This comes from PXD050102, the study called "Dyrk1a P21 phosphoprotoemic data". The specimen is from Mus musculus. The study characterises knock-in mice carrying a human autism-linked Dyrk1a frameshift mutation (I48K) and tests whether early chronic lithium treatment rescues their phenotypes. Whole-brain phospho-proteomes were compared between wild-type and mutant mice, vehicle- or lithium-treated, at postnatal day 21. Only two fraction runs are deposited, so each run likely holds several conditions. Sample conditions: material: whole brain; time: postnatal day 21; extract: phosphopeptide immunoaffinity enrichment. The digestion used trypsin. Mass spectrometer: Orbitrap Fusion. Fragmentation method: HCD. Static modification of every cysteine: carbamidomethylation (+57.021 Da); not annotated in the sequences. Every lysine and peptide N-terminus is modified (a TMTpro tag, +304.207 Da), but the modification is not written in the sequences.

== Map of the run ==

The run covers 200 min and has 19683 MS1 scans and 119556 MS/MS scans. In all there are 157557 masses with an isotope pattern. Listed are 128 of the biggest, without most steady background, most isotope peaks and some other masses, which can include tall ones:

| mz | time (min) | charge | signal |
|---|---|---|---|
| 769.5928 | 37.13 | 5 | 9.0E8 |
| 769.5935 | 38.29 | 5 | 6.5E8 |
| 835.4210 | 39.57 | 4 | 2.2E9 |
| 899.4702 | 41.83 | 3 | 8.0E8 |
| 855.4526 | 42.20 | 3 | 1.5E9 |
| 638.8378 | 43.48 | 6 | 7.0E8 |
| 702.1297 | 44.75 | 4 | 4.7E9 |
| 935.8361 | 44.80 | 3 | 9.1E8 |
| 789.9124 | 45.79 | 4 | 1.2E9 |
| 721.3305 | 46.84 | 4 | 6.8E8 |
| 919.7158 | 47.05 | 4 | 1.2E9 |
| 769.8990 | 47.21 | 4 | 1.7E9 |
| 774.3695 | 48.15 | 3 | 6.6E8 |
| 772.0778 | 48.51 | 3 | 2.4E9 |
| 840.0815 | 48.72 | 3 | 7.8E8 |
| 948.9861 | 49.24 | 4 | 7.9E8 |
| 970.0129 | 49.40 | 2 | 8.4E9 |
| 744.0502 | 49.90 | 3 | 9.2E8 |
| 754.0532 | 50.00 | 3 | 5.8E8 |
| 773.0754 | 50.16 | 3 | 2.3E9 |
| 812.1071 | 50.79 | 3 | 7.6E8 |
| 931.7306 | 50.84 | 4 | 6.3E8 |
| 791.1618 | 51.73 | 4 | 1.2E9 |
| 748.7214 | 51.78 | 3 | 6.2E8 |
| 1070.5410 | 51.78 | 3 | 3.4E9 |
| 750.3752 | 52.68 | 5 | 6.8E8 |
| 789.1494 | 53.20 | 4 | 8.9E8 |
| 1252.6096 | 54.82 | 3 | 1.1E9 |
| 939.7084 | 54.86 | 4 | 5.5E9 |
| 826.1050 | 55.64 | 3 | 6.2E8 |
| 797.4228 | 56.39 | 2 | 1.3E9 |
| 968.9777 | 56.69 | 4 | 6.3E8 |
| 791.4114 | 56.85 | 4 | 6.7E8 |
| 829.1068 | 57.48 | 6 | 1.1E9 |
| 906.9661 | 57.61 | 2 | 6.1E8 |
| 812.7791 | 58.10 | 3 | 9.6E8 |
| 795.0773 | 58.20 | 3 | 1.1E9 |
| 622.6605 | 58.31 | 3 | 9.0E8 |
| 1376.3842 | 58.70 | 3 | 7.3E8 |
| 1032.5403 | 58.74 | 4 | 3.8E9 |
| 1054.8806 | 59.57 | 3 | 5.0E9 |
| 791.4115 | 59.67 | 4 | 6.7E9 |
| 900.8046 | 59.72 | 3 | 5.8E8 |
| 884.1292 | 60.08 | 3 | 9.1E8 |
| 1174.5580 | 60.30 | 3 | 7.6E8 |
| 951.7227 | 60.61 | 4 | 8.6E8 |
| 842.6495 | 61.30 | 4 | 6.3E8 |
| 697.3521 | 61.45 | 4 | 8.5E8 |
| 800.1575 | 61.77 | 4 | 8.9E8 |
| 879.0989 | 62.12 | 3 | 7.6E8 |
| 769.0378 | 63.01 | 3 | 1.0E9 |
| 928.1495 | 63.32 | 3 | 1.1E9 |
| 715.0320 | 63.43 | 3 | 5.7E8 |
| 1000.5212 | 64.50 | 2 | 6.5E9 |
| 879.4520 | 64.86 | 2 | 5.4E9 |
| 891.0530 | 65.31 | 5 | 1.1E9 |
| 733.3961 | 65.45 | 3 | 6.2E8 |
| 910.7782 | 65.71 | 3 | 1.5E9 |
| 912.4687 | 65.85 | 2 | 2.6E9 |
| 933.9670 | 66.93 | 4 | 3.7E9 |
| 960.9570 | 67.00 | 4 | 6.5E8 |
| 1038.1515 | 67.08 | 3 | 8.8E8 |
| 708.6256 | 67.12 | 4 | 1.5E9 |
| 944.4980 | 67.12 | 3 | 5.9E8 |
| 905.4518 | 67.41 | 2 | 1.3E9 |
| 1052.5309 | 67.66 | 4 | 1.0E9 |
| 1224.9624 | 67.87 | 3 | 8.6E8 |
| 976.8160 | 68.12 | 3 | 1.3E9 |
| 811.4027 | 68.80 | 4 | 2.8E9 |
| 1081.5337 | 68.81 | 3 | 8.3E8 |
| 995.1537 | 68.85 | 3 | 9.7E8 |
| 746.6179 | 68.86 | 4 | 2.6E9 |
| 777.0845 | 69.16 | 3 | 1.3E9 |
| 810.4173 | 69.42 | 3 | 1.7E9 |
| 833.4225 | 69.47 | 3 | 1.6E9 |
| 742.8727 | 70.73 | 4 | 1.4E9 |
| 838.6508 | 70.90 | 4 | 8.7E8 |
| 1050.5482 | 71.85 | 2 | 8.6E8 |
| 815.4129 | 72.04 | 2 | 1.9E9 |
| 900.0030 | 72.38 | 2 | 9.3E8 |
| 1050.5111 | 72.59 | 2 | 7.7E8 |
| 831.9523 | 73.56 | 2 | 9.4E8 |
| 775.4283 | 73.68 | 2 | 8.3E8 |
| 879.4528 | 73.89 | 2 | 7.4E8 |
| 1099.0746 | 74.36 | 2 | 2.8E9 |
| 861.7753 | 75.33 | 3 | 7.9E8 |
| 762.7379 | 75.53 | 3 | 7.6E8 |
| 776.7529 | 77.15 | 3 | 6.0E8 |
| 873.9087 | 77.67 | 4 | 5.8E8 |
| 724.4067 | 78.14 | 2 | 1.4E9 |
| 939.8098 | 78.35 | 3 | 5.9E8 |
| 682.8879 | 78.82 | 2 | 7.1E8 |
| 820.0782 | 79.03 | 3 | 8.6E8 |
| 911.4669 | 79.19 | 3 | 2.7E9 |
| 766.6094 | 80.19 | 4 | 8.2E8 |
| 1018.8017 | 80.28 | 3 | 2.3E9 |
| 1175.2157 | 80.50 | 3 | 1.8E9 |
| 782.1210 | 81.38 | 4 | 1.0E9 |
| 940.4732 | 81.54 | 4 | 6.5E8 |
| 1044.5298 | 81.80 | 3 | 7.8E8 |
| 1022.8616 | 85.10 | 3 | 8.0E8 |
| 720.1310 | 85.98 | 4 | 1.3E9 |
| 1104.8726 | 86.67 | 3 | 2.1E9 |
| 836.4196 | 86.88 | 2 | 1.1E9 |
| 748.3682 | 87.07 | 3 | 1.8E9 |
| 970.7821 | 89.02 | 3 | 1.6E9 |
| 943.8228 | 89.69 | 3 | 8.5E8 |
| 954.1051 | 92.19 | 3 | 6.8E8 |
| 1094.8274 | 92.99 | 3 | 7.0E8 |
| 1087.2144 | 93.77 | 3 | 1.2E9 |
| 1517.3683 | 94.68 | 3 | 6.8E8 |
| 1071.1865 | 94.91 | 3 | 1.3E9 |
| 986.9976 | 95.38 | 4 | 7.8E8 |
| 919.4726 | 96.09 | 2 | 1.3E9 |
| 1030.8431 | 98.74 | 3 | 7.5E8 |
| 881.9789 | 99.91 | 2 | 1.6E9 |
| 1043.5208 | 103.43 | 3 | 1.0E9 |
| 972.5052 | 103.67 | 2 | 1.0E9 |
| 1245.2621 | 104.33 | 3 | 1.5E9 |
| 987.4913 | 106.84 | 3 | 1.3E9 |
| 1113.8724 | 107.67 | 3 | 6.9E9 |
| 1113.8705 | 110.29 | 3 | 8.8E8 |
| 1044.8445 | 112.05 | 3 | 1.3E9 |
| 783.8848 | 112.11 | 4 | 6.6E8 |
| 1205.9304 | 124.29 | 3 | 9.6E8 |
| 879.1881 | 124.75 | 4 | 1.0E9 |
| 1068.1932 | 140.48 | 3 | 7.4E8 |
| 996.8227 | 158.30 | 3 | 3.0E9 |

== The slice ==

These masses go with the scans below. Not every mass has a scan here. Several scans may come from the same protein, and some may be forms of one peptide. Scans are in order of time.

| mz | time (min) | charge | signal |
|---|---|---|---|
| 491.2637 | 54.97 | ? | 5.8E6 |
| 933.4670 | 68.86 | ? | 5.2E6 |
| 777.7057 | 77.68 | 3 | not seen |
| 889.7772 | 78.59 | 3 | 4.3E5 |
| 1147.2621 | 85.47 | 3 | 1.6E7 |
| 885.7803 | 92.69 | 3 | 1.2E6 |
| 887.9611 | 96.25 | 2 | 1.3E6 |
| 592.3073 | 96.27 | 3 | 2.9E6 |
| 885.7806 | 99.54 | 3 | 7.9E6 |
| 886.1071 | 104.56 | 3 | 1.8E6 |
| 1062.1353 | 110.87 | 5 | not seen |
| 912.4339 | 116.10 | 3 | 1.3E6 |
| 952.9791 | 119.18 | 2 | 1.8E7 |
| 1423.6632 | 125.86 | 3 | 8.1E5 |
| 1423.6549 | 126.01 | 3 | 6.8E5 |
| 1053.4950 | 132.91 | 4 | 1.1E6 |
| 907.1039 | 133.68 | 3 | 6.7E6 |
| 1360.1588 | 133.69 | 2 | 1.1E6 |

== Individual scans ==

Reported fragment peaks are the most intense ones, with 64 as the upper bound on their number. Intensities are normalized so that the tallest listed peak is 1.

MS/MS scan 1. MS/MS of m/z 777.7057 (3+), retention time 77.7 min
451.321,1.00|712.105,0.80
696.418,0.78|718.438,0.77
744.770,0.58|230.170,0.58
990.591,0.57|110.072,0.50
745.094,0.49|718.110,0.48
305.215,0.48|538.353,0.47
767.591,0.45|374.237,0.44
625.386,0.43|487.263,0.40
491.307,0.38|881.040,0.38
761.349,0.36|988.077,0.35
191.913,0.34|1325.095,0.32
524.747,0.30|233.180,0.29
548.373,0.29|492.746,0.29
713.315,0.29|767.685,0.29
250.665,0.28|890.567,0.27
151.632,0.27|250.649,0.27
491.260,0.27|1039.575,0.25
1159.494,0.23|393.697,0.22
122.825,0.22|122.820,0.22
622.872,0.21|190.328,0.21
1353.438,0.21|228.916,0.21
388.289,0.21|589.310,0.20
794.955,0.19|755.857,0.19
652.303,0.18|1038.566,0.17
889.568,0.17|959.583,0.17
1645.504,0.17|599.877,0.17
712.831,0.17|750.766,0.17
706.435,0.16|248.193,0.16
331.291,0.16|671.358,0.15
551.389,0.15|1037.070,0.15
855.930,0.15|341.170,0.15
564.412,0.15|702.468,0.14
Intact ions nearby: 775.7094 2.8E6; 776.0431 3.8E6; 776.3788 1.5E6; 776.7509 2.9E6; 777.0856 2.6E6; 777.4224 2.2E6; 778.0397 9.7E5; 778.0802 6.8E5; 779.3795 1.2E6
Peak annotations: 110.07: immonium H, 305.22: cleaved tag, 393.70: b4-98^2, 451.32: y1, 524.75: b6-98^2, 538.35: y2, 589.31: b2, 625.39: y3, 696.42: y4
Putative peptide: M[Oxidation]HQS[Phospho]FDFDGGIASSK (0.99)
Source protein: Prickle-like protein 2 (Prickle2, Q80Y24)

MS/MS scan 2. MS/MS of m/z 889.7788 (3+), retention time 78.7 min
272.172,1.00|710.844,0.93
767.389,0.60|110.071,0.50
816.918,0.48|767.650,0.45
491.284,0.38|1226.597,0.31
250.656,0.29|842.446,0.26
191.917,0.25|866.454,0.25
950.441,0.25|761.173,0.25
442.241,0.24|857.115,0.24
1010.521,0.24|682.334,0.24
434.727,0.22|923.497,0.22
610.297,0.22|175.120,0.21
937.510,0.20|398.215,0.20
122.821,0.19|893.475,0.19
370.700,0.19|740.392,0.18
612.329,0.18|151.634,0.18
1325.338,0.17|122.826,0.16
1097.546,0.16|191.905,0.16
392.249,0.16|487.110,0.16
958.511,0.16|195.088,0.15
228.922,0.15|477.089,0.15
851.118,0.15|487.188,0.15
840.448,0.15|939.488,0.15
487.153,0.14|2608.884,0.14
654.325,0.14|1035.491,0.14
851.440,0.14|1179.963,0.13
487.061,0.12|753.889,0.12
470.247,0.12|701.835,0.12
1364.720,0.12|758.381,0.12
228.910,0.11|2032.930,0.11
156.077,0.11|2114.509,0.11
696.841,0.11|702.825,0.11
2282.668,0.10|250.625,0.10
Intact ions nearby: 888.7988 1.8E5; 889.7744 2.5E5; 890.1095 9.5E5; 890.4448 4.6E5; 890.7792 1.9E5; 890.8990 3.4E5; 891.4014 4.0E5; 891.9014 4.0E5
Peak annotations: 110.07: immonium H, 175.12: y1, 195.09: int(HG), 272.17: y2, 392.25: b1, 442.24: y4-98, 612.33: b3, 654.33: y6-98, 682.33: b10^2, 701.84: b11-18^2, 710.84: b11^2, 740.39: b4, 758.38: b12-18^2, 767.39: b12^2, 816.92: b13^2, 851.44: y17-98^2, 857.12: prec-98^3, 866.45: b14^2, 937.51: y9-98, 939.49: b6, 958.51: b16^2, 1010.52: b7, 1035.49: y9, 1097.55: b8, 1226.60: b9
Putative peptide: SGYQQAASEHGLVVIAPDTS[Phospho]PR (0.95); SGYQQAASEHGLVVIAPDT[Phospho]SPR (0.05)
Too few site-determining ions to place the modification firmly.
Source protein: S-formylglutathione hydrolase (Esd, Q9R0P3)

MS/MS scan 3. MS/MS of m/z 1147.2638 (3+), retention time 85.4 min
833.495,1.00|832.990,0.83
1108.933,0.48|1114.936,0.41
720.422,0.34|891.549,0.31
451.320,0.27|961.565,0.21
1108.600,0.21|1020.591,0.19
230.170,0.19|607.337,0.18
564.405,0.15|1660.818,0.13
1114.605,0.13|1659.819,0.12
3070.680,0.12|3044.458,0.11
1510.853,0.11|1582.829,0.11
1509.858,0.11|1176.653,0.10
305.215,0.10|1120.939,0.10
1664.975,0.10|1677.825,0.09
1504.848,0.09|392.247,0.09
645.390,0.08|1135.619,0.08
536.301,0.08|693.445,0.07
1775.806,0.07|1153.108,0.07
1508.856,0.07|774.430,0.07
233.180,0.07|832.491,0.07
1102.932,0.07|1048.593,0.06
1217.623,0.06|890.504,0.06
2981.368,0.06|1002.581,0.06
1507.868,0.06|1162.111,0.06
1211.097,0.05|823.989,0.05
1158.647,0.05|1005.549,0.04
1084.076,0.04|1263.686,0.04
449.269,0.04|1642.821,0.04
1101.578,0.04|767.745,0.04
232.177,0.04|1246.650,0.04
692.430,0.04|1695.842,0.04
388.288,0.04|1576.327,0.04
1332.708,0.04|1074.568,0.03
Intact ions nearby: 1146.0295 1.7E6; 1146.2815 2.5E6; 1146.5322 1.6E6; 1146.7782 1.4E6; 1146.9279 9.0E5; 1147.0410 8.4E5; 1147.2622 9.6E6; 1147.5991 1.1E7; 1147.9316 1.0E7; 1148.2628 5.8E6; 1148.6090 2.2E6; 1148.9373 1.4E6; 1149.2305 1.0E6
Peak annotations: 305.22: cleaved tag, 392.25: b1, 449.27: b2, 451.32: y1, 536.30: b3, 564.41: y2, 607.34: b4, 645.39: int(DPK), 692.43: a5, 693.45: y3, 720.42: b5, 774.43: int(EDPK), 823.99: y9-18^2, 832.99: y9^2, 833.50: y9^2 M+1, 890.50: y10^2, 891.55: y5, 961.57: b7, 1002.58: y6-18, 1005.55: y12^2, 1020.59: y6, 1048.59: b8, 1114.61: prec-98^3, 1114.94: prec-98^3 M+1, 1135.62: y7, 1158.65: b9-18, 1176.65: b9, 1263.69: b10, 1332.71: b11-98, 1664.98: y9, 1677.83: b14-98, 1775.81: b14
Putative peptide: SGSALLQSQSS[Phospho]TEDPKDEPTELK (0.90)
Source protein: E3 ubiquitin-protein ligase BRE1A (Rnf20, Q5DTM8)

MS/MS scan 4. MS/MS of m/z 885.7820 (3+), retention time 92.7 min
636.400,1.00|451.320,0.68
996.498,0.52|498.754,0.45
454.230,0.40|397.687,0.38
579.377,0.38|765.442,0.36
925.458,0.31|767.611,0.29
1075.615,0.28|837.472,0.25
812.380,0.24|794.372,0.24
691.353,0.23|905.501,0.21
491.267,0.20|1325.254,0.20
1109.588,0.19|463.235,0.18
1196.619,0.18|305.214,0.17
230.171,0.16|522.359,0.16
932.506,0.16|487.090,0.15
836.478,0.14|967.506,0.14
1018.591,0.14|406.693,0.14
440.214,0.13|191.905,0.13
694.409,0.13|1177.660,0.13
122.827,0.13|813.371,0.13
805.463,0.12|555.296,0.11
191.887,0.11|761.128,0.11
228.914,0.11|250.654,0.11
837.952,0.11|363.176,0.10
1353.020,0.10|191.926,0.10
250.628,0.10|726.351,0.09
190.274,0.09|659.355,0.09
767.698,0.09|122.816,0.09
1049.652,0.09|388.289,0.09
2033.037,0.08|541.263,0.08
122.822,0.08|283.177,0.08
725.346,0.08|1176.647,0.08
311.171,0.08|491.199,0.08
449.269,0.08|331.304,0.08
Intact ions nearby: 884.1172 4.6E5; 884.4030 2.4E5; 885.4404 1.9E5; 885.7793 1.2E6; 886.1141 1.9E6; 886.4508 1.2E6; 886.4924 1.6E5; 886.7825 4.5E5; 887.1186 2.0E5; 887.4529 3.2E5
Peak annotations: 305.21: cleaved tag, 449.27: b2, 451.32: y1, 522.36: y2, 579.38: y3, 636.40: y4, 725.35: b4, 765.44: y5, 794.37: b5-18, 812.38: b5, 836.48: y6, 905.50: y7-98, 925.46: b6, 932.51: b7-64, 996.50: b7, 1018.59: y8-98, 1075.62: y9-98, 1109.59: b8, 1176.65: y10-98, 1196.62: b9
Putative peptide: GSM[Oxidation]ESLALSNATGLS[Phospho]AEGGAK (0.99)
Source protein: Prickle-like protein 2 (Prickle2, Q80Y24)

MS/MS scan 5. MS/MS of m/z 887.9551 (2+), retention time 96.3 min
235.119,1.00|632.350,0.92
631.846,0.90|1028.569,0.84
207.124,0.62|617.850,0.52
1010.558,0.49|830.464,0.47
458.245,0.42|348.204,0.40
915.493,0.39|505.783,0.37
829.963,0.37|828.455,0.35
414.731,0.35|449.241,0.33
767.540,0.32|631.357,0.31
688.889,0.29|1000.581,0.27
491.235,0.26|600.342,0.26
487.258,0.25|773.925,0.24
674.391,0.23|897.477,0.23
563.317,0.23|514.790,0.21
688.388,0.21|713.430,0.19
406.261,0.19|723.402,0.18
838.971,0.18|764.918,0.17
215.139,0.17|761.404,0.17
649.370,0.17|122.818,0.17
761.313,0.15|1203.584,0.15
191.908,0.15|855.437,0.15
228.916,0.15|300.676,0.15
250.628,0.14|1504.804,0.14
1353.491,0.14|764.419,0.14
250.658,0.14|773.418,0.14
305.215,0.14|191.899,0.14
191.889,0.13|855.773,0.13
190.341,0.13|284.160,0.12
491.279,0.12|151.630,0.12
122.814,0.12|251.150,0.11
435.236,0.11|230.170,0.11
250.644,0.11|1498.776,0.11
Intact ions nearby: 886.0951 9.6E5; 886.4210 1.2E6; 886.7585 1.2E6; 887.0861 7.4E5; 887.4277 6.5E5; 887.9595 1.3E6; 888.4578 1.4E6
Peak annotations: 215.14: y2-98, 305.22: cleaved tag, 348.20: int(LPH), 406.26: b1, 435.24: int(SLPH), 449.24: b6-18^2, 458.25: b6^2, 505.78: b7-18^2, 514.79: b7^2, 563.32: b8^2, 600.34: b3, 631.85: b9^2, 632.35: b9^2 M+1, 649.37: y6-98, 688.39: b10^2, 688.89: b10^2 M+1, 713.43: b4, 773.42: b12-98^2, 773.93: b12-98^2 M+1, 828.46: b5, 838.97: prec-98^2, 897.48: b6-18, 915.49: b6, 1000.58: a7, 1010.56: b7-18, 1028.57: b7
Putative peptide: TGHLDSLPHLST[Phospho]L (0.80); TGHLDSLPHLS[Phospho]TL (0.20)
Too few site-determining ions to place the modification firmly.
Source protein: Proline-rich protein 18 (Prr18, Q6PAN7)

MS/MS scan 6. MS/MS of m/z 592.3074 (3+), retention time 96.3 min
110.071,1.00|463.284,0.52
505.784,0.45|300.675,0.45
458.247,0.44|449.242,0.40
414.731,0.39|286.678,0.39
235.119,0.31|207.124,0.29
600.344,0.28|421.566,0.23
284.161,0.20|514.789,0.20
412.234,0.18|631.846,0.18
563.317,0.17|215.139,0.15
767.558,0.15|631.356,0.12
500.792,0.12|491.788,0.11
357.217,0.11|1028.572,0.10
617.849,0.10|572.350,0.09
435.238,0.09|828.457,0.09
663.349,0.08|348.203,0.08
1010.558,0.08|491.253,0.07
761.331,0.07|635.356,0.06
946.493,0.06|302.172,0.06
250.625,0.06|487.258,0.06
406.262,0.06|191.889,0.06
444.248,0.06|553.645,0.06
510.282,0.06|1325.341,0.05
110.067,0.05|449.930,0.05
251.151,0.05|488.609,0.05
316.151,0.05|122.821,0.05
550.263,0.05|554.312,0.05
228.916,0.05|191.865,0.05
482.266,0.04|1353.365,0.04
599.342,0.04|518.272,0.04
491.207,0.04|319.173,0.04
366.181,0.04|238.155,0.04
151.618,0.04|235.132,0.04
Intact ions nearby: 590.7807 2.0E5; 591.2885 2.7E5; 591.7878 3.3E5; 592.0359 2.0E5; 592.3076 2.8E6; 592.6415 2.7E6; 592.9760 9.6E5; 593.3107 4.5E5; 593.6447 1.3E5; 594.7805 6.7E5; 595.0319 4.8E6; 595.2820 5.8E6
Peak annotations: 110.07: immonium H, 207.12: int(PH-28), 215.14: y2-98, 235.12: int(PH), 251.15: int(HL), 300.68: b3^2, 302.17: y3-98, 316.15: int(LDS), 348.20: int(LPH), 357.22: b4^2, 406.26: b1, 414.73: b5^2, 435.24: int(SLPH), 449.24: b6-18^2, 458.25: b6^2, 463.28: b2, 505.78: b7-18^2, 514.79: b7^2, 554.31: b8-18^2, 563.32: b8^2, 572.35: a3, 600.34: b3, 631.85: b9^2, 828.46: b5, 1010.56: b7-18, 1028.57: b7
Putative peptide: TGHLDSLPHLST[Phospho]L (0.70); TGHLDSLPHLS[Phospho]TL (0.30)
Too few site-determining ions to place the modification firmly.
Source protein: Proline-rich protein 18 (Prr18, Q6PAN7)

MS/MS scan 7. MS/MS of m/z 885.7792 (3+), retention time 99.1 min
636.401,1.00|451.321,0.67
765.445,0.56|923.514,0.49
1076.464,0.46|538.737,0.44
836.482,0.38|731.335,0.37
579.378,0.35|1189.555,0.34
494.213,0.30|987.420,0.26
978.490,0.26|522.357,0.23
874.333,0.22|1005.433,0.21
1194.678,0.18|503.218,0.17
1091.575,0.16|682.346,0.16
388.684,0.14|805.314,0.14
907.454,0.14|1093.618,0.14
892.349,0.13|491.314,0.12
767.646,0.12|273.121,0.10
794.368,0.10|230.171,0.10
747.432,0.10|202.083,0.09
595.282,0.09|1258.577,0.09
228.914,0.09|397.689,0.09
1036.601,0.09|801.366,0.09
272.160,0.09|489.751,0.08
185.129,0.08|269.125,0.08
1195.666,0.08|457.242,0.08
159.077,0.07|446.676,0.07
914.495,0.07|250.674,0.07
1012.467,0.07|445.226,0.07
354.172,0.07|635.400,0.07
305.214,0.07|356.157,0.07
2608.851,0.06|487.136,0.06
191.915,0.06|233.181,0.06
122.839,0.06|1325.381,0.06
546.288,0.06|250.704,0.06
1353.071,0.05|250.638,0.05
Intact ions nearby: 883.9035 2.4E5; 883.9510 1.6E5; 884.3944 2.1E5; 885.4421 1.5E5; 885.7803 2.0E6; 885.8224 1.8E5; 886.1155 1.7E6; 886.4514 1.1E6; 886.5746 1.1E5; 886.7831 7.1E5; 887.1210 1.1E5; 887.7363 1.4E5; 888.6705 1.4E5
The same precursor as scan 4, but 6 min later. A modification may sit on another residue here, which would move the fragments between the two sites. Shared peaks include that scan's y1, y2, y3, y4, y5 and y6.
Peak annotations: 159.08: int(TG), 185.13: int(LA), 202.08: int(SN), 272.16: int(SLA), 273.12: int(SNA), 305.21: cleaved tag, 451.32: y1, 522.36: y2, 579.38: y3, 636.40: y4, 747.43: y5-18, 765.45: y5, 794.37: b5-98, 805.31: b4, 836.48: y6, 874.33: b5-18, 892.35: b5, 907.45: b6-98, 923.51: y7, 978.49: b7-98, 987.42: b6-18, 1005.43: b6, 1012.47: b7-64, 1036.60: y8, 1076.46: b7, 1091.58: b8-98, 1093.62: y9, 1189.56: b8, 1194.68: y10, 1258.58: b9-18
Putative peptide: GS[Phospho]M[Oxidation]ESLALSNATGLSAEGGAK (0.99)
Source protein: Prickle-like protein 2 (Prickle2, Q80Y24)

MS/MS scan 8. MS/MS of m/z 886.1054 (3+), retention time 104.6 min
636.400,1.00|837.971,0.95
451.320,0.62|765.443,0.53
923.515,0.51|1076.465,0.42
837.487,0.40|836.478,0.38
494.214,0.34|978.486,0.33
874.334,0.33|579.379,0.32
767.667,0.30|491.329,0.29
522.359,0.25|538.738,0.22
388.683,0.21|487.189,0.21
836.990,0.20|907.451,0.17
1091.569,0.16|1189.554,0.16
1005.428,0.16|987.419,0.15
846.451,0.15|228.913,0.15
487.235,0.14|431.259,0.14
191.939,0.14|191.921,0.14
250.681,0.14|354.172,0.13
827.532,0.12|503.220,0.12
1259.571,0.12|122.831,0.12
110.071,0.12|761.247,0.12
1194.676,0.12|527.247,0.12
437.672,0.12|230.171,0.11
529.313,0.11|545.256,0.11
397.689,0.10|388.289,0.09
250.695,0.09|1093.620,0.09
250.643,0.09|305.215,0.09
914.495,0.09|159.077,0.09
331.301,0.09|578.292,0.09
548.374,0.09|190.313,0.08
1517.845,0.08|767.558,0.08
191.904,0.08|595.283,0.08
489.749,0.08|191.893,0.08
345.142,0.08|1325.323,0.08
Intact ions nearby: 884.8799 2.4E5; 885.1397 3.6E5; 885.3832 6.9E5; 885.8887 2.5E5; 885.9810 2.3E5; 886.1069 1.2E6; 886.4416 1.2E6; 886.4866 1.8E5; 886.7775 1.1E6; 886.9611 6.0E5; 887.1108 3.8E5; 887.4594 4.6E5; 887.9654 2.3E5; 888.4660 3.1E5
Peak annotations: 159.08: int(TG), 305.22: cleaved tag, 345.14: int(SAEG), 431.26: b2-98, 451.32: y1, 522.36: y2, 578.29: b3-98, 579.38: y3, 636.40: y4, 765.44: y5, 836.48: y6, 837.49: y6 M+1, 874.33: b5-18, 907.45: b6-98, 923.52: y7, 978.49: b7-98, 987.42: b6-18, 1005.43: b6, 1076.47: b7, 1091.57: b8-98, 1093.62: y9, 1189.55: b8, 1194.68: y10
Putative peptide: GS[Phospho]M[Oxidation]ESLALSNATGLSAEGGAK isolated at M+1 (0.50); GS[Phospho]M[Oxidation]ESLALSN[Deamidated]ATGLSAEGGAK (0.45)
The 1 Da shift has two readings: isotope or deamidation.
Source protein: Prickle-like protein 2 (Prickle2, Q80Y24)

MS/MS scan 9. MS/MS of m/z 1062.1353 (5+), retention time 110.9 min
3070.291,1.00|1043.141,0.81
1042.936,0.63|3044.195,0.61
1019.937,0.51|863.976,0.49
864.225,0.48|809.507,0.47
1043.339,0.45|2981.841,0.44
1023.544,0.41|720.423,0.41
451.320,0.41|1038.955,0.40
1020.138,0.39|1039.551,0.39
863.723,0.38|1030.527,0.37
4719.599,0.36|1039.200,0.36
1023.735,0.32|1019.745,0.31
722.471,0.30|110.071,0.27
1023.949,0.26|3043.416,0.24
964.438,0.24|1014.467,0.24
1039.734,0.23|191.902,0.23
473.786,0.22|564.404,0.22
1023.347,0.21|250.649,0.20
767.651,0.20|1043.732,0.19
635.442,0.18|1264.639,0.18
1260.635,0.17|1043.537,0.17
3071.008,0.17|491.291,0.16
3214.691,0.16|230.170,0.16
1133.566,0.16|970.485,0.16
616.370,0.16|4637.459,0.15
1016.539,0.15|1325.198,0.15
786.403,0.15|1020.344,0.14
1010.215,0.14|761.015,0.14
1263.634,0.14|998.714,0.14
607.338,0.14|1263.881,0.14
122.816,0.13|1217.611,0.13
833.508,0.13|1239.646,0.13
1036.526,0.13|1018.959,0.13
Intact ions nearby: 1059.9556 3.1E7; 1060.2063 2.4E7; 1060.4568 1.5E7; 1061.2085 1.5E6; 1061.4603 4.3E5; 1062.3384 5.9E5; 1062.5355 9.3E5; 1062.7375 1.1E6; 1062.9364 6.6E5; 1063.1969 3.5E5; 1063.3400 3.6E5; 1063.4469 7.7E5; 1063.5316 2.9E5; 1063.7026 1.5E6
Peak annotations: 110.07: immonium H, 451.32: y1, 473.79: y6^2, 564.40: y2, 607.34: b4, 616.37: y9^2, 635.44: y3, 720.42: b5, 722.47: y4, 809.51: y5, 833.51: b6
Putative peptide: SGSALLQS[Phospho]QSSTEDPKDEPTELKQDS[Phospho]EDLATHSSALK (0.20); SGSALLQS[Phospho]QS[Phospho]STEDPKDEPTELKQDSEDLATHSSALK (0.15); SGSALLQS[Phospho]QSS[Phospho]TEDPKDEPTELKQDSEDLATHSSALK (0.15); SGSALLQS[Phospho]QSSTEDPKDEPT[Phospho]ELKQDSEDLATHSSALK (0.05); none of these (0.45)
Too few site-determining ions to place the modification firmly.
Source protein: E3 ubiquitin-protein ligase BRE1A (Rnf20, Q5DTM8), if the peptide is right

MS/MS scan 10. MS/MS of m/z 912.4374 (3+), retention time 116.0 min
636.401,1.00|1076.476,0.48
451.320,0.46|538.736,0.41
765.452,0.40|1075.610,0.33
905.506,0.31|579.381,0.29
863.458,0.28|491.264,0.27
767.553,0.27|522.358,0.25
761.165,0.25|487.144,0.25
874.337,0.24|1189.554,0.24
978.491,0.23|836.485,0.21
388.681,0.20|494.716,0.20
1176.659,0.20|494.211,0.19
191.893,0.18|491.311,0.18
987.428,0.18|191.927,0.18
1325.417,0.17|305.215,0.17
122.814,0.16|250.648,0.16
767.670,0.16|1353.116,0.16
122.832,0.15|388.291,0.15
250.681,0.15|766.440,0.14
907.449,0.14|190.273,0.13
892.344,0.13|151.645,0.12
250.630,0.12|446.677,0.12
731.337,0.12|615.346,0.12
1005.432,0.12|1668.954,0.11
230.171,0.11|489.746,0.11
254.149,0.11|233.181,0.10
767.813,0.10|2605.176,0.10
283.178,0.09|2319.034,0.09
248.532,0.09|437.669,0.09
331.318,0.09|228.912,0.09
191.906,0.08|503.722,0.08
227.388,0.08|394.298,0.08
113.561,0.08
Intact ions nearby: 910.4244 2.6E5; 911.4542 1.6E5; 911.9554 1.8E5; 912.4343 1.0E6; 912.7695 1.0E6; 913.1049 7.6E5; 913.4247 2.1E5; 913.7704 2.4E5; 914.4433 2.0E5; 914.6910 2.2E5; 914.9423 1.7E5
Compared with scan 4, this peptide measures about 79.97 Da heavier. Shared peaks include that scan's y1, y2, y3, y4, y5 and y6. Shifted by that mass: that scan's b5 to 892.34, b6 to 1005.43, b7 to 1076.48, b8 to 1189.55.
Peak annotations: 305.22: cleaved tag, 451.32: y1, 522.36: y2, 579.38: y3, 636.40: y4, 765.45: y5, 836.49: y6, 874.34: b5-18, 892.34: b5, 905.51: y7-98, 907.45: b6-98, 978.49: b7-98, 987.43: b6-18, 1005.43: b6, 1075.61: y9-98, 1076.48: b7, 1176.66: y10-98, 1189.55: b8
Putative peptide: GS[Phospho]M[Oxidation]ESLALSNATGLS[Phospho]AEGGAK (0.95)
Source protein: Prickle-like protein 2 (Prickle2, Q80Y24)

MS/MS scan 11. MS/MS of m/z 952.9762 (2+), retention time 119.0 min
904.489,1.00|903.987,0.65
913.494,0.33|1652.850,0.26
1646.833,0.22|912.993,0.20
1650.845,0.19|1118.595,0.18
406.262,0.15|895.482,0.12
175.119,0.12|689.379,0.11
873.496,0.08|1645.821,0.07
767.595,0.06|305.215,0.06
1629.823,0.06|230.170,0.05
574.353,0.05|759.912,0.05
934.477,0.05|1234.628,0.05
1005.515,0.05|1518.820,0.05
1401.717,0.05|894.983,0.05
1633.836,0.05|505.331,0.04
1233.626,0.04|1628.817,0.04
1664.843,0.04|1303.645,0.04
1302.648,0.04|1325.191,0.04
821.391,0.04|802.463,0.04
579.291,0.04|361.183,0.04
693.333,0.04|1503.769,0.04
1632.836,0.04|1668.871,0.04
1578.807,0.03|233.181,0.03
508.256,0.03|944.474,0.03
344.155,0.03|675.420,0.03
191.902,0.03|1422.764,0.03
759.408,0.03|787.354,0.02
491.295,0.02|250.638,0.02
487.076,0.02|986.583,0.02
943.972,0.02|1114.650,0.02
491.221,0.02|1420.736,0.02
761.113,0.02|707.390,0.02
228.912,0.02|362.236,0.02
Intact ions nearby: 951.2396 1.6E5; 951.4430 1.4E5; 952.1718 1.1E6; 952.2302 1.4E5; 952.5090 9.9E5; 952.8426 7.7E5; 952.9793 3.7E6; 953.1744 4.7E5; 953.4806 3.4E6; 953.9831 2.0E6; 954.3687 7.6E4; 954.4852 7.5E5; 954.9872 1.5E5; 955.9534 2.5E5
Peak annotations: 175.12: y1, 305.22: cleaved tag, 344.16: y3-17, 361.18: y3, 406.26: b1, 491.22: y4-17, 505.33: b2, 508.26: y4, 574.35: b3-98, 579.29: y5, 689.38: b4-98, 693.33: y6, 787.35: b4, 802.46: b5-98, 821.39: y7, 873.50: b6-98, 903.99: prec-98^2, 904.49: prec-98^2 M+1, 934.48: y8, 943.97: prec-18^2, 944.47: prec-17^2, 986.58: b7-98, 1005.52: y9, 1114.65: b8-98, 1118.60: y10, 1233.63: y11, 1234.63: y11 M+1, 1302.65: y12-98, 1303.65: y12-98 M+1, 1401.72: y13-98
Putative peptide: TVS[Phospho]DLALQNAFGER (0.99)
Source protein: Prickle-like protein 2 (Prickle2, Q80Y24)

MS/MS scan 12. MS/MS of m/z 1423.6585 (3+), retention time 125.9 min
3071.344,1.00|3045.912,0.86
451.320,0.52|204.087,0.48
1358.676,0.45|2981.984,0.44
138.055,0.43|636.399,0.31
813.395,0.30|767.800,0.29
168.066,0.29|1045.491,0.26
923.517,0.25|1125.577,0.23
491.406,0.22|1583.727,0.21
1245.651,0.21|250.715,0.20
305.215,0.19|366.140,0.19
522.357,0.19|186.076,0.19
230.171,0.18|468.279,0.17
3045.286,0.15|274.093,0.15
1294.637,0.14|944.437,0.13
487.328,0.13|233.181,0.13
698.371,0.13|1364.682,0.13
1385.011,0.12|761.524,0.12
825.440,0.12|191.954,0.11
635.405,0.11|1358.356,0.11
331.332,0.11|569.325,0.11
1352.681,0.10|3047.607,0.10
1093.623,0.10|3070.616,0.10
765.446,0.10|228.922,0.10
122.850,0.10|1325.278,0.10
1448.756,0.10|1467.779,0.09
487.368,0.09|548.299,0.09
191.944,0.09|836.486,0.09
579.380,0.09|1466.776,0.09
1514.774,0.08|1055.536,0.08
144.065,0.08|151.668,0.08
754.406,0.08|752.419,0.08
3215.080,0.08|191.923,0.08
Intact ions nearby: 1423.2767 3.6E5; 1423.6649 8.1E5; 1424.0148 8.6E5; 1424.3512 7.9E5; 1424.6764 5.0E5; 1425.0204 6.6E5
Peak annotations: 305.22: cleaved tag, 451.32: y1, 468.28: b1, 522.36: y2, 569.33: b2, 579.38: y3, 636.40: y4, 698.37: b3, 765.45: y5, 813.40: b4, 836.49: y6, 923.52: y7, 944.44: b5, 1045.49: b6, 1093.62: y9, 1245.65: y23-98^2, 1294.64: y23^2, 1448.76: y13-18, 1466.78: y13, 1467.78: y13 M+1, 1583.73: b11-98
Putative peptide: YTEDMTPTEQT[Phospho]PRGS[Phospho]MESLALSNATGLSAEGGAK (0.30); YTEDMTPTEQT[Phospho]PRGSMES[Phospho]LALSNATGLSAEGGAK (0.30); YTEDMTPTEQT[Phospho]PRGSMESLALS[Phospho]NATGLSAEGGAK (0.10); YTEDMTPTEQT[Phospho]PRGSMESLALSNAT[Phospho]GLSAEGGAK (0.10); none of these (0.20)
Too few site-determining ions to place the modification firmly.
Source protein: Prickle-like protein 2 (Prickle2, Q80Y24), if the peptide is right

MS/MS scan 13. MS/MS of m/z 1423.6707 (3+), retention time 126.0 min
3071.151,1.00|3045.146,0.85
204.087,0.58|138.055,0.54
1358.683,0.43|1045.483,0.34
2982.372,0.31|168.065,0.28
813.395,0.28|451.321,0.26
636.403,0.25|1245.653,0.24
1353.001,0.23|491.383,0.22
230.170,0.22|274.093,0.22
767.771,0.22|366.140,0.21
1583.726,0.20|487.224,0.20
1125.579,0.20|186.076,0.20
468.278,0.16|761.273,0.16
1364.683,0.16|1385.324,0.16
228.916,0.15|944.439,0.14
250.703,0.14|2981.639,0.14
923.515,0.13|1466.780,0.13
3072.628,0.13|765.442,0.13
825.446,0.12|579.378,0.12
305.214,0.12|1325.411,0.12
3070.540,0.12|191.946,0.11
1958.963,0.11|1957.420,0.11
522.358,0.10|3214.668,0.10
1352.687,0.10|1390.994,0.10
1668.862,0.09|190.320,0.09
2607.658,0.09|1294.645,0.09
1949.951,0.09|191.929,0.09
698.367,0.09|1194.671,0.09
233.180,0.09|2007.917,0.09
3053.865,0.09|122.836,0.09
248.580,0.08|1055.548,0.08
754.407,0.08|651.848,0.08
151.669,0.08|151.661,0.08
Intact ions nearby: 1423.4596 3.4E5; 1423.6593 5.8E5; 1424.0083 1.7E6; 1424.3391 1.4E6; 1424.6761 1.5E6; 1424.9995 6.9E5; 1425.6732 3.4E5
Peak annotations: 305.21: cleaved tag, 451.32: y1, 468.28: b1, 522.36: y2, 579.38: y3, 636.40: y4, 698.37: b3, 765.44: y5, 813.40: b4, 923.52: y7, 944.44: b5, 1045.48: b6, 1194.67: y10, 1245.65: y23-98^2, 1294.65: y23^2, 1390.99: prec-98^3, 1466.78: y13, 1583.73: b11-98
Putative peptide: YTEDMTPTEQT[Phospho]PRGS[Phospho]MESLALSNATGLSAEGGAK (0.35); YTEDMTPTEQT[Phospho]PRGSMES[Phospho]LALSNATGLSAEGGAK (0.35); YTEDMTPT[Phospho]EQTPRGS[Phospho]MESLALSNATGLSAEGGAK (0.05); YTEDMTPT[Phospho]EQTPRGSMES[Phospho]LALSNATGLSAEGGAK (0.05); none of these (0.20)
Too few site-determining ions to place the modification firmly.
Source protein: Prickle-like protein 2 (Prickle2, Q80Y24)

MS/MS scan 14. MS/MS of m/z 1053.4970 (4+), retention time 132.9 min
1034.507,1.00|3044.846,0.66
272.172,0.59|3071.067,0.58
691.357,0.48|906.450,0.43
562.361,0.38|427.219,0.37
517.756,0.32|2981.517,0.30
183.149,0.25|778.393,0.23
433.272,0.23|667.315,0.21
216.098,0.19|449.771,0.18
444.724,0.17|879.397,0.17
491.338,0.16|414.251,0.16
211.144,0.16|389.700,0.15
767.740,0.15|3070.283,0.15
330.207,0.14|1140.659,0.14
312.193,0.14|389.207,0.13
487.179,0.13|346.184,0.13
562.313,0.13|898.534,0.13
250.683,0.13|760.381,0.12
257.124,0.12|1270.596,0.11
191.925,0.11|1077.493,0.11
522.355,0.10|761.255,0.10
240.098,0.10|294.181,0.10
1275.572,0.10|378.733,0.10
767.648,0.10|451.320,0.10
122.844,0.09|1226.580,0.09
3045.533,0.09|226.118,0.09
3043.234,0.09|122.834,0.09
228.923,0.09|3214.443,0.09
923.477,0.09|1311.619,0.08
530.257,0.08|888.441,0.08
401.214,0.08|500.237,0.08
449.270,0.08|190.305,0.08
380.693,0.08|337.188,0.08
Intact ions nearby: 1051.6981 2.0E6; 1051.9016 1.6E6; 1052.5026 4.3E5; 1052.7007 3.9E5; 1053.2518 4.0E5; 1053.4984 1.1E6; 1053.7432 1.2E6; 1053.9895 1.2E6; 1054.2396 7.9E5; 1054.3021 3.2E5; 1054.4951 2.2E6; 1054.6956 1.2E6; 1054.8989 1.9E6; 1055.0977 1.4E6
Peak annotations: no assignments
Putative peptide: no peptide assigned

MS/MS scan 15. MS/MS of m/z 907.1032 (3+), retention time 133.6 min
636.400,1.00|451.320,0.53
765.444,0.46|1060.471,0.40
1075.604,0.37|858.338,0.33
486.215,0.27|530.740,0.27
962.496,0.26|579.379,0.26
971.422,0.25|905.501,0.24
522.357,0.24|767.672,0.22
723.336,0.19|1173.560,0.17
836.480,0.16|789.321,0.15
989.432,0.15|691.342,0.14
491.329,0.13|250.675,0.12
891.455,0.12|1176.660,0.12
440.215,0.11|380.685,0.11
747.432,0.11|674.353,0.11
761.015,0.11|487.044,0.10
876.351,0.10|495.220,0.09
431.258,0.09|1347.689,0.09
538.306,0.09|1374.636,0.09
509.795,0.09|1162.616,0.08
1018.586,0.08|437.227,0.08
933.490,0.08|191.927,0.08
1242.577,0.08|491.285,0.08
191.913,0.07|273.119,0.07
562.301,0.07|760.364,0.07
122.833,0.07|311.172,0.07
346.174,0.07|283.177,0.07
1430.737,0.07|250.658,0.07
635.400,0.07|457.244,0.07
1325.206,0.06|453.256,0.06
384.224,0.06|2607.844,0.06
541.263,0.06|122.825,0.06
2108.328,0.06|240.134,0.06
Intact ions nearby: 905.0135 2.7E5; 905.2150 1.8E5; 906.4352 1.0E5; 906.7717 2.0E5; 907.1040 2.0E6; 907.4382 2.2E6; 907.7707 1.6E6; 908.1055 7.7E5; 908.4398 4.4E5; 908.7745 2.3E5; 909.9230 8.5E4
Compared with scan 10, the neutral mass is about 16.00 Da lighter. The peaks in common include that scan's y1, y2, y3, y4, y5 and y6. Shifted by that mass: scan 10's b5 to 876.35, b6 to 989.43, b7 to 1060.47, b8 to 1173.56.
Peak annotations: 273.12: int(SNA), 431.26: b2-98, 451.32: y1, 453.26: y7-98^2, 509.80: y8-98^2, 522.36: y2, 538.31: y9-98^2, 562.30: b3-98, 579.38: y3, 636.40: y4, 691.34: b4-98, 747.43: y5-18, 765.44: y5, 789.32: b4, 836.48: y6, 858.34: b5-18, 876.35: b5, 891.46: b6-98, 905.50: y7-98, 962.50: b7-98, 971.42: b6-18, 989.43: b6, 1018.59: y8-98, 1060.47: b7, 1075.60: y9-98, 1162.62: b9-98, 1173.56: b8, 1176.66: y10-98, 1242.58: b9-18, 1347.69: b11-98, 1374.64: b10
Putative peptide: GS[Phospho]MESLALSNATGLS[Phospho]AEGGAK (0.99)
Source protein: Prickle-like protein 2 (Prickle2, Q80Y24)

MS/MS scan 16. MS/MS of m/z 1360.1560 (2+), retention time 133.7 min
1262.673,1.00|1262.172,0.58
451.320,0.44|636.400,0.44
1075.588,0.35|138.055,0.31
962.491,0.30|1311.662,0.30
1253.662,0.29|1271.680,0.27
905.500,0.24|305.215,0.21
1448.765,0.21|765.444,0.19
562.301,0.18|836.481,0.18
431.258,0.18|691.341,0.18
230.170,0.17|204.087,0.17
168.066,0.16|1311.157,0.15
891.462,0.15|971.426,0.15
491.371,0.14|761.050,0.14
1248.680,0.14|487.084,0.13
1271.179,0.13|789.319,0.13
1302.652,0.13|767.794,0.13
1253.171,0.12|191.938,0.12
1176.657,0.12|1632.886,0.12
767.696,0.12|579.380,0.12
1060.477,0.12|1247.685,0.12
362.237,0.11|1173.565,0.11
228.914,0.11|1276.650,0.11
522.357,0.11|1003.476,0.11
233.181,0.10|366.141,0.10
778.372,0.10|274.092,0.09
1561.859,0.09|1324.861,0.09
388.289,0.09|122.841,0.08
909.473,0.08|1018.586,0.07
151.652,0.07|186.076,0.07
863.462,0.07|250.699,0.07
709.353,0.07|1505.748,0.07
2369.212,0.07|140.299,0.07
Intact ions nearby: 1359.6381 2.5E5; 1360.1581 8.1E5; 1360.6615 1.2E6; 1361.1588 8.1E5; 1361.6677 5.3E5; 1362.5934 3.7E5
Same neutral mass as scan 15, at another charge and at about the same time. The peaks in common include scan 15's b7, b8, y1, y2, y3, y4, y5 and y6.
Peak annotations: 305.22: cleaved tag, 362.24: b1, 431.26: b2-98, 451.32: y1, 522.36: y2, 562.30: b3-98, 579.38: y3, 636.40: y4, 691.34: b4-98, 765.44: y5, 778.37: b5-98, 789.32: b4, 836.48: y6, 891.46: b6-98, 905.50: y7-98, 962.49: b7-98, 971.43: b6-18, 1003.48: y7, 1018.59: y8-98, 1060.48: b7, 1075.59: b8-98, 1173.57: b8, 1176.66: y10-98, 1247.69: y11-98, 1248.68: y11-98 M+1, 1276.65: b10-98, 1311.16: prec-98^2, 1311.66: prec-98^2 M+1, 1561.86: y14-98, 1632.89: y15-98
Putative peptide: GS[Phospho]MESLALSNATGLS[Phospho]AEGGAK (0.99)
Source protein: Prickle-like protein 2 (Prickle2, Q80Y24)

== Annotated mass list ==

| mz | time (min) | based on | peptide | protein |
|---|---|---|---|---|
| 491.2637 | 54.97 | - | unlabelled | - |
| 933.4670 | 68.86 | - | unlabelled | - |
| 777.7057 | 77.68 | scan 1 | M[Oxidation]HQS[Phospho]FDFDGGIASSK | Prickle2 |
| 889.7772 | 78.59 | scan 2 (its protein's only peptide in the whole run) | SGYQQAASEHGLVVIAPDTS[Phospho]PR (site uncertain) | Esd (rests on one peptide) |
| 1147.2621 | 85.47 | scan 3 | SGSALLQSQSS[Phospho]TEDPKDEPTELK | Rnf20 |
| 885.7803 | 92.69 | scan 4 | GSM[Oxidation]ESLALSNATGLS[Phospho]AEGGAK | Prickle2 |
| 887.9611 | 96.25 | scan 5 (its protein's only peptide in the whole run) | TGHLDSLPHLST[Phospho]L (site uncertain) | Prr18 (rests on one peptide) |
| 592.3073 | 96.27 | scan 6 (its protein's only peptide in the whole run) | TGHLDSLPHLST[Phospho]L (site uncertain) | Prr18 (rests on one peptide) |
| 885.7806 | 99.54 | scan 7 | GS[Phospho]M[Oxidation]ESLALSNATGLSAEGGAK | Prickle2 |
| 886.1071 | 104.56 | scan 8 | GS[Phospho]M[Oxidation]ESLALSNATGLSAEGGAK isolated at M+1 (uncertain) | Prickle2 |
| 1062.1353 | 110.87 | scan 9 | SGSALLQS[Phospho]QSSTEDPKDEPTELKQDS[Phospho]EDLATHSSALK (only a guess) | Rnf20, if the peptide is right |
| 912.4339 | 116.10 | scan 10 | GS[Phospho]M[Oxidation]ESLALSNATGLS[Phospho]AEGGAK | Prickle2 |
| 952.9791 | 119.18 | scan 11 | TVS[Phospho]DLALQNAFGER | Prickle2 |
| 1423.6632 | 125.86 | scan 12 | YTEDMTPTEQT[Phospho]PRGS[Phospho]MESLALSNATGLSAEGGAK (only a guess) | Prickle2, if the peptide is right |
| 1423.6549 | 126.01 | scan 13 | YTEDMTPTEQT[Phospho]PRGS[Phospho]MESLALSNATGLSAEGGAK (site uncertain) | Prickle2 |
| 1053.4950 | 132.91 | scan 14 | unlabelled | - |
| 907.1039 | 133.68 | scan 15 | GS[Phospho]MESLALSNATGLS[Phospho]AEGGAK | Prickle2 |
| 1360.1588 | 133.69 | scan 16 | GS[Phospho]MESLALSNATGLS[Phospho]AEGGAK | Prickle2 |

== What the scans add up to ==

- Scans 1, 4, 7, 8, 10, 11, 13, 15 and 16: 4 peptides of Prickle-like protein 2 (Prickle2, Q80Y24). These scans cover residues 530-563, 640-654 and 752-765 of its 845 residues. Scan 12 may belong here too.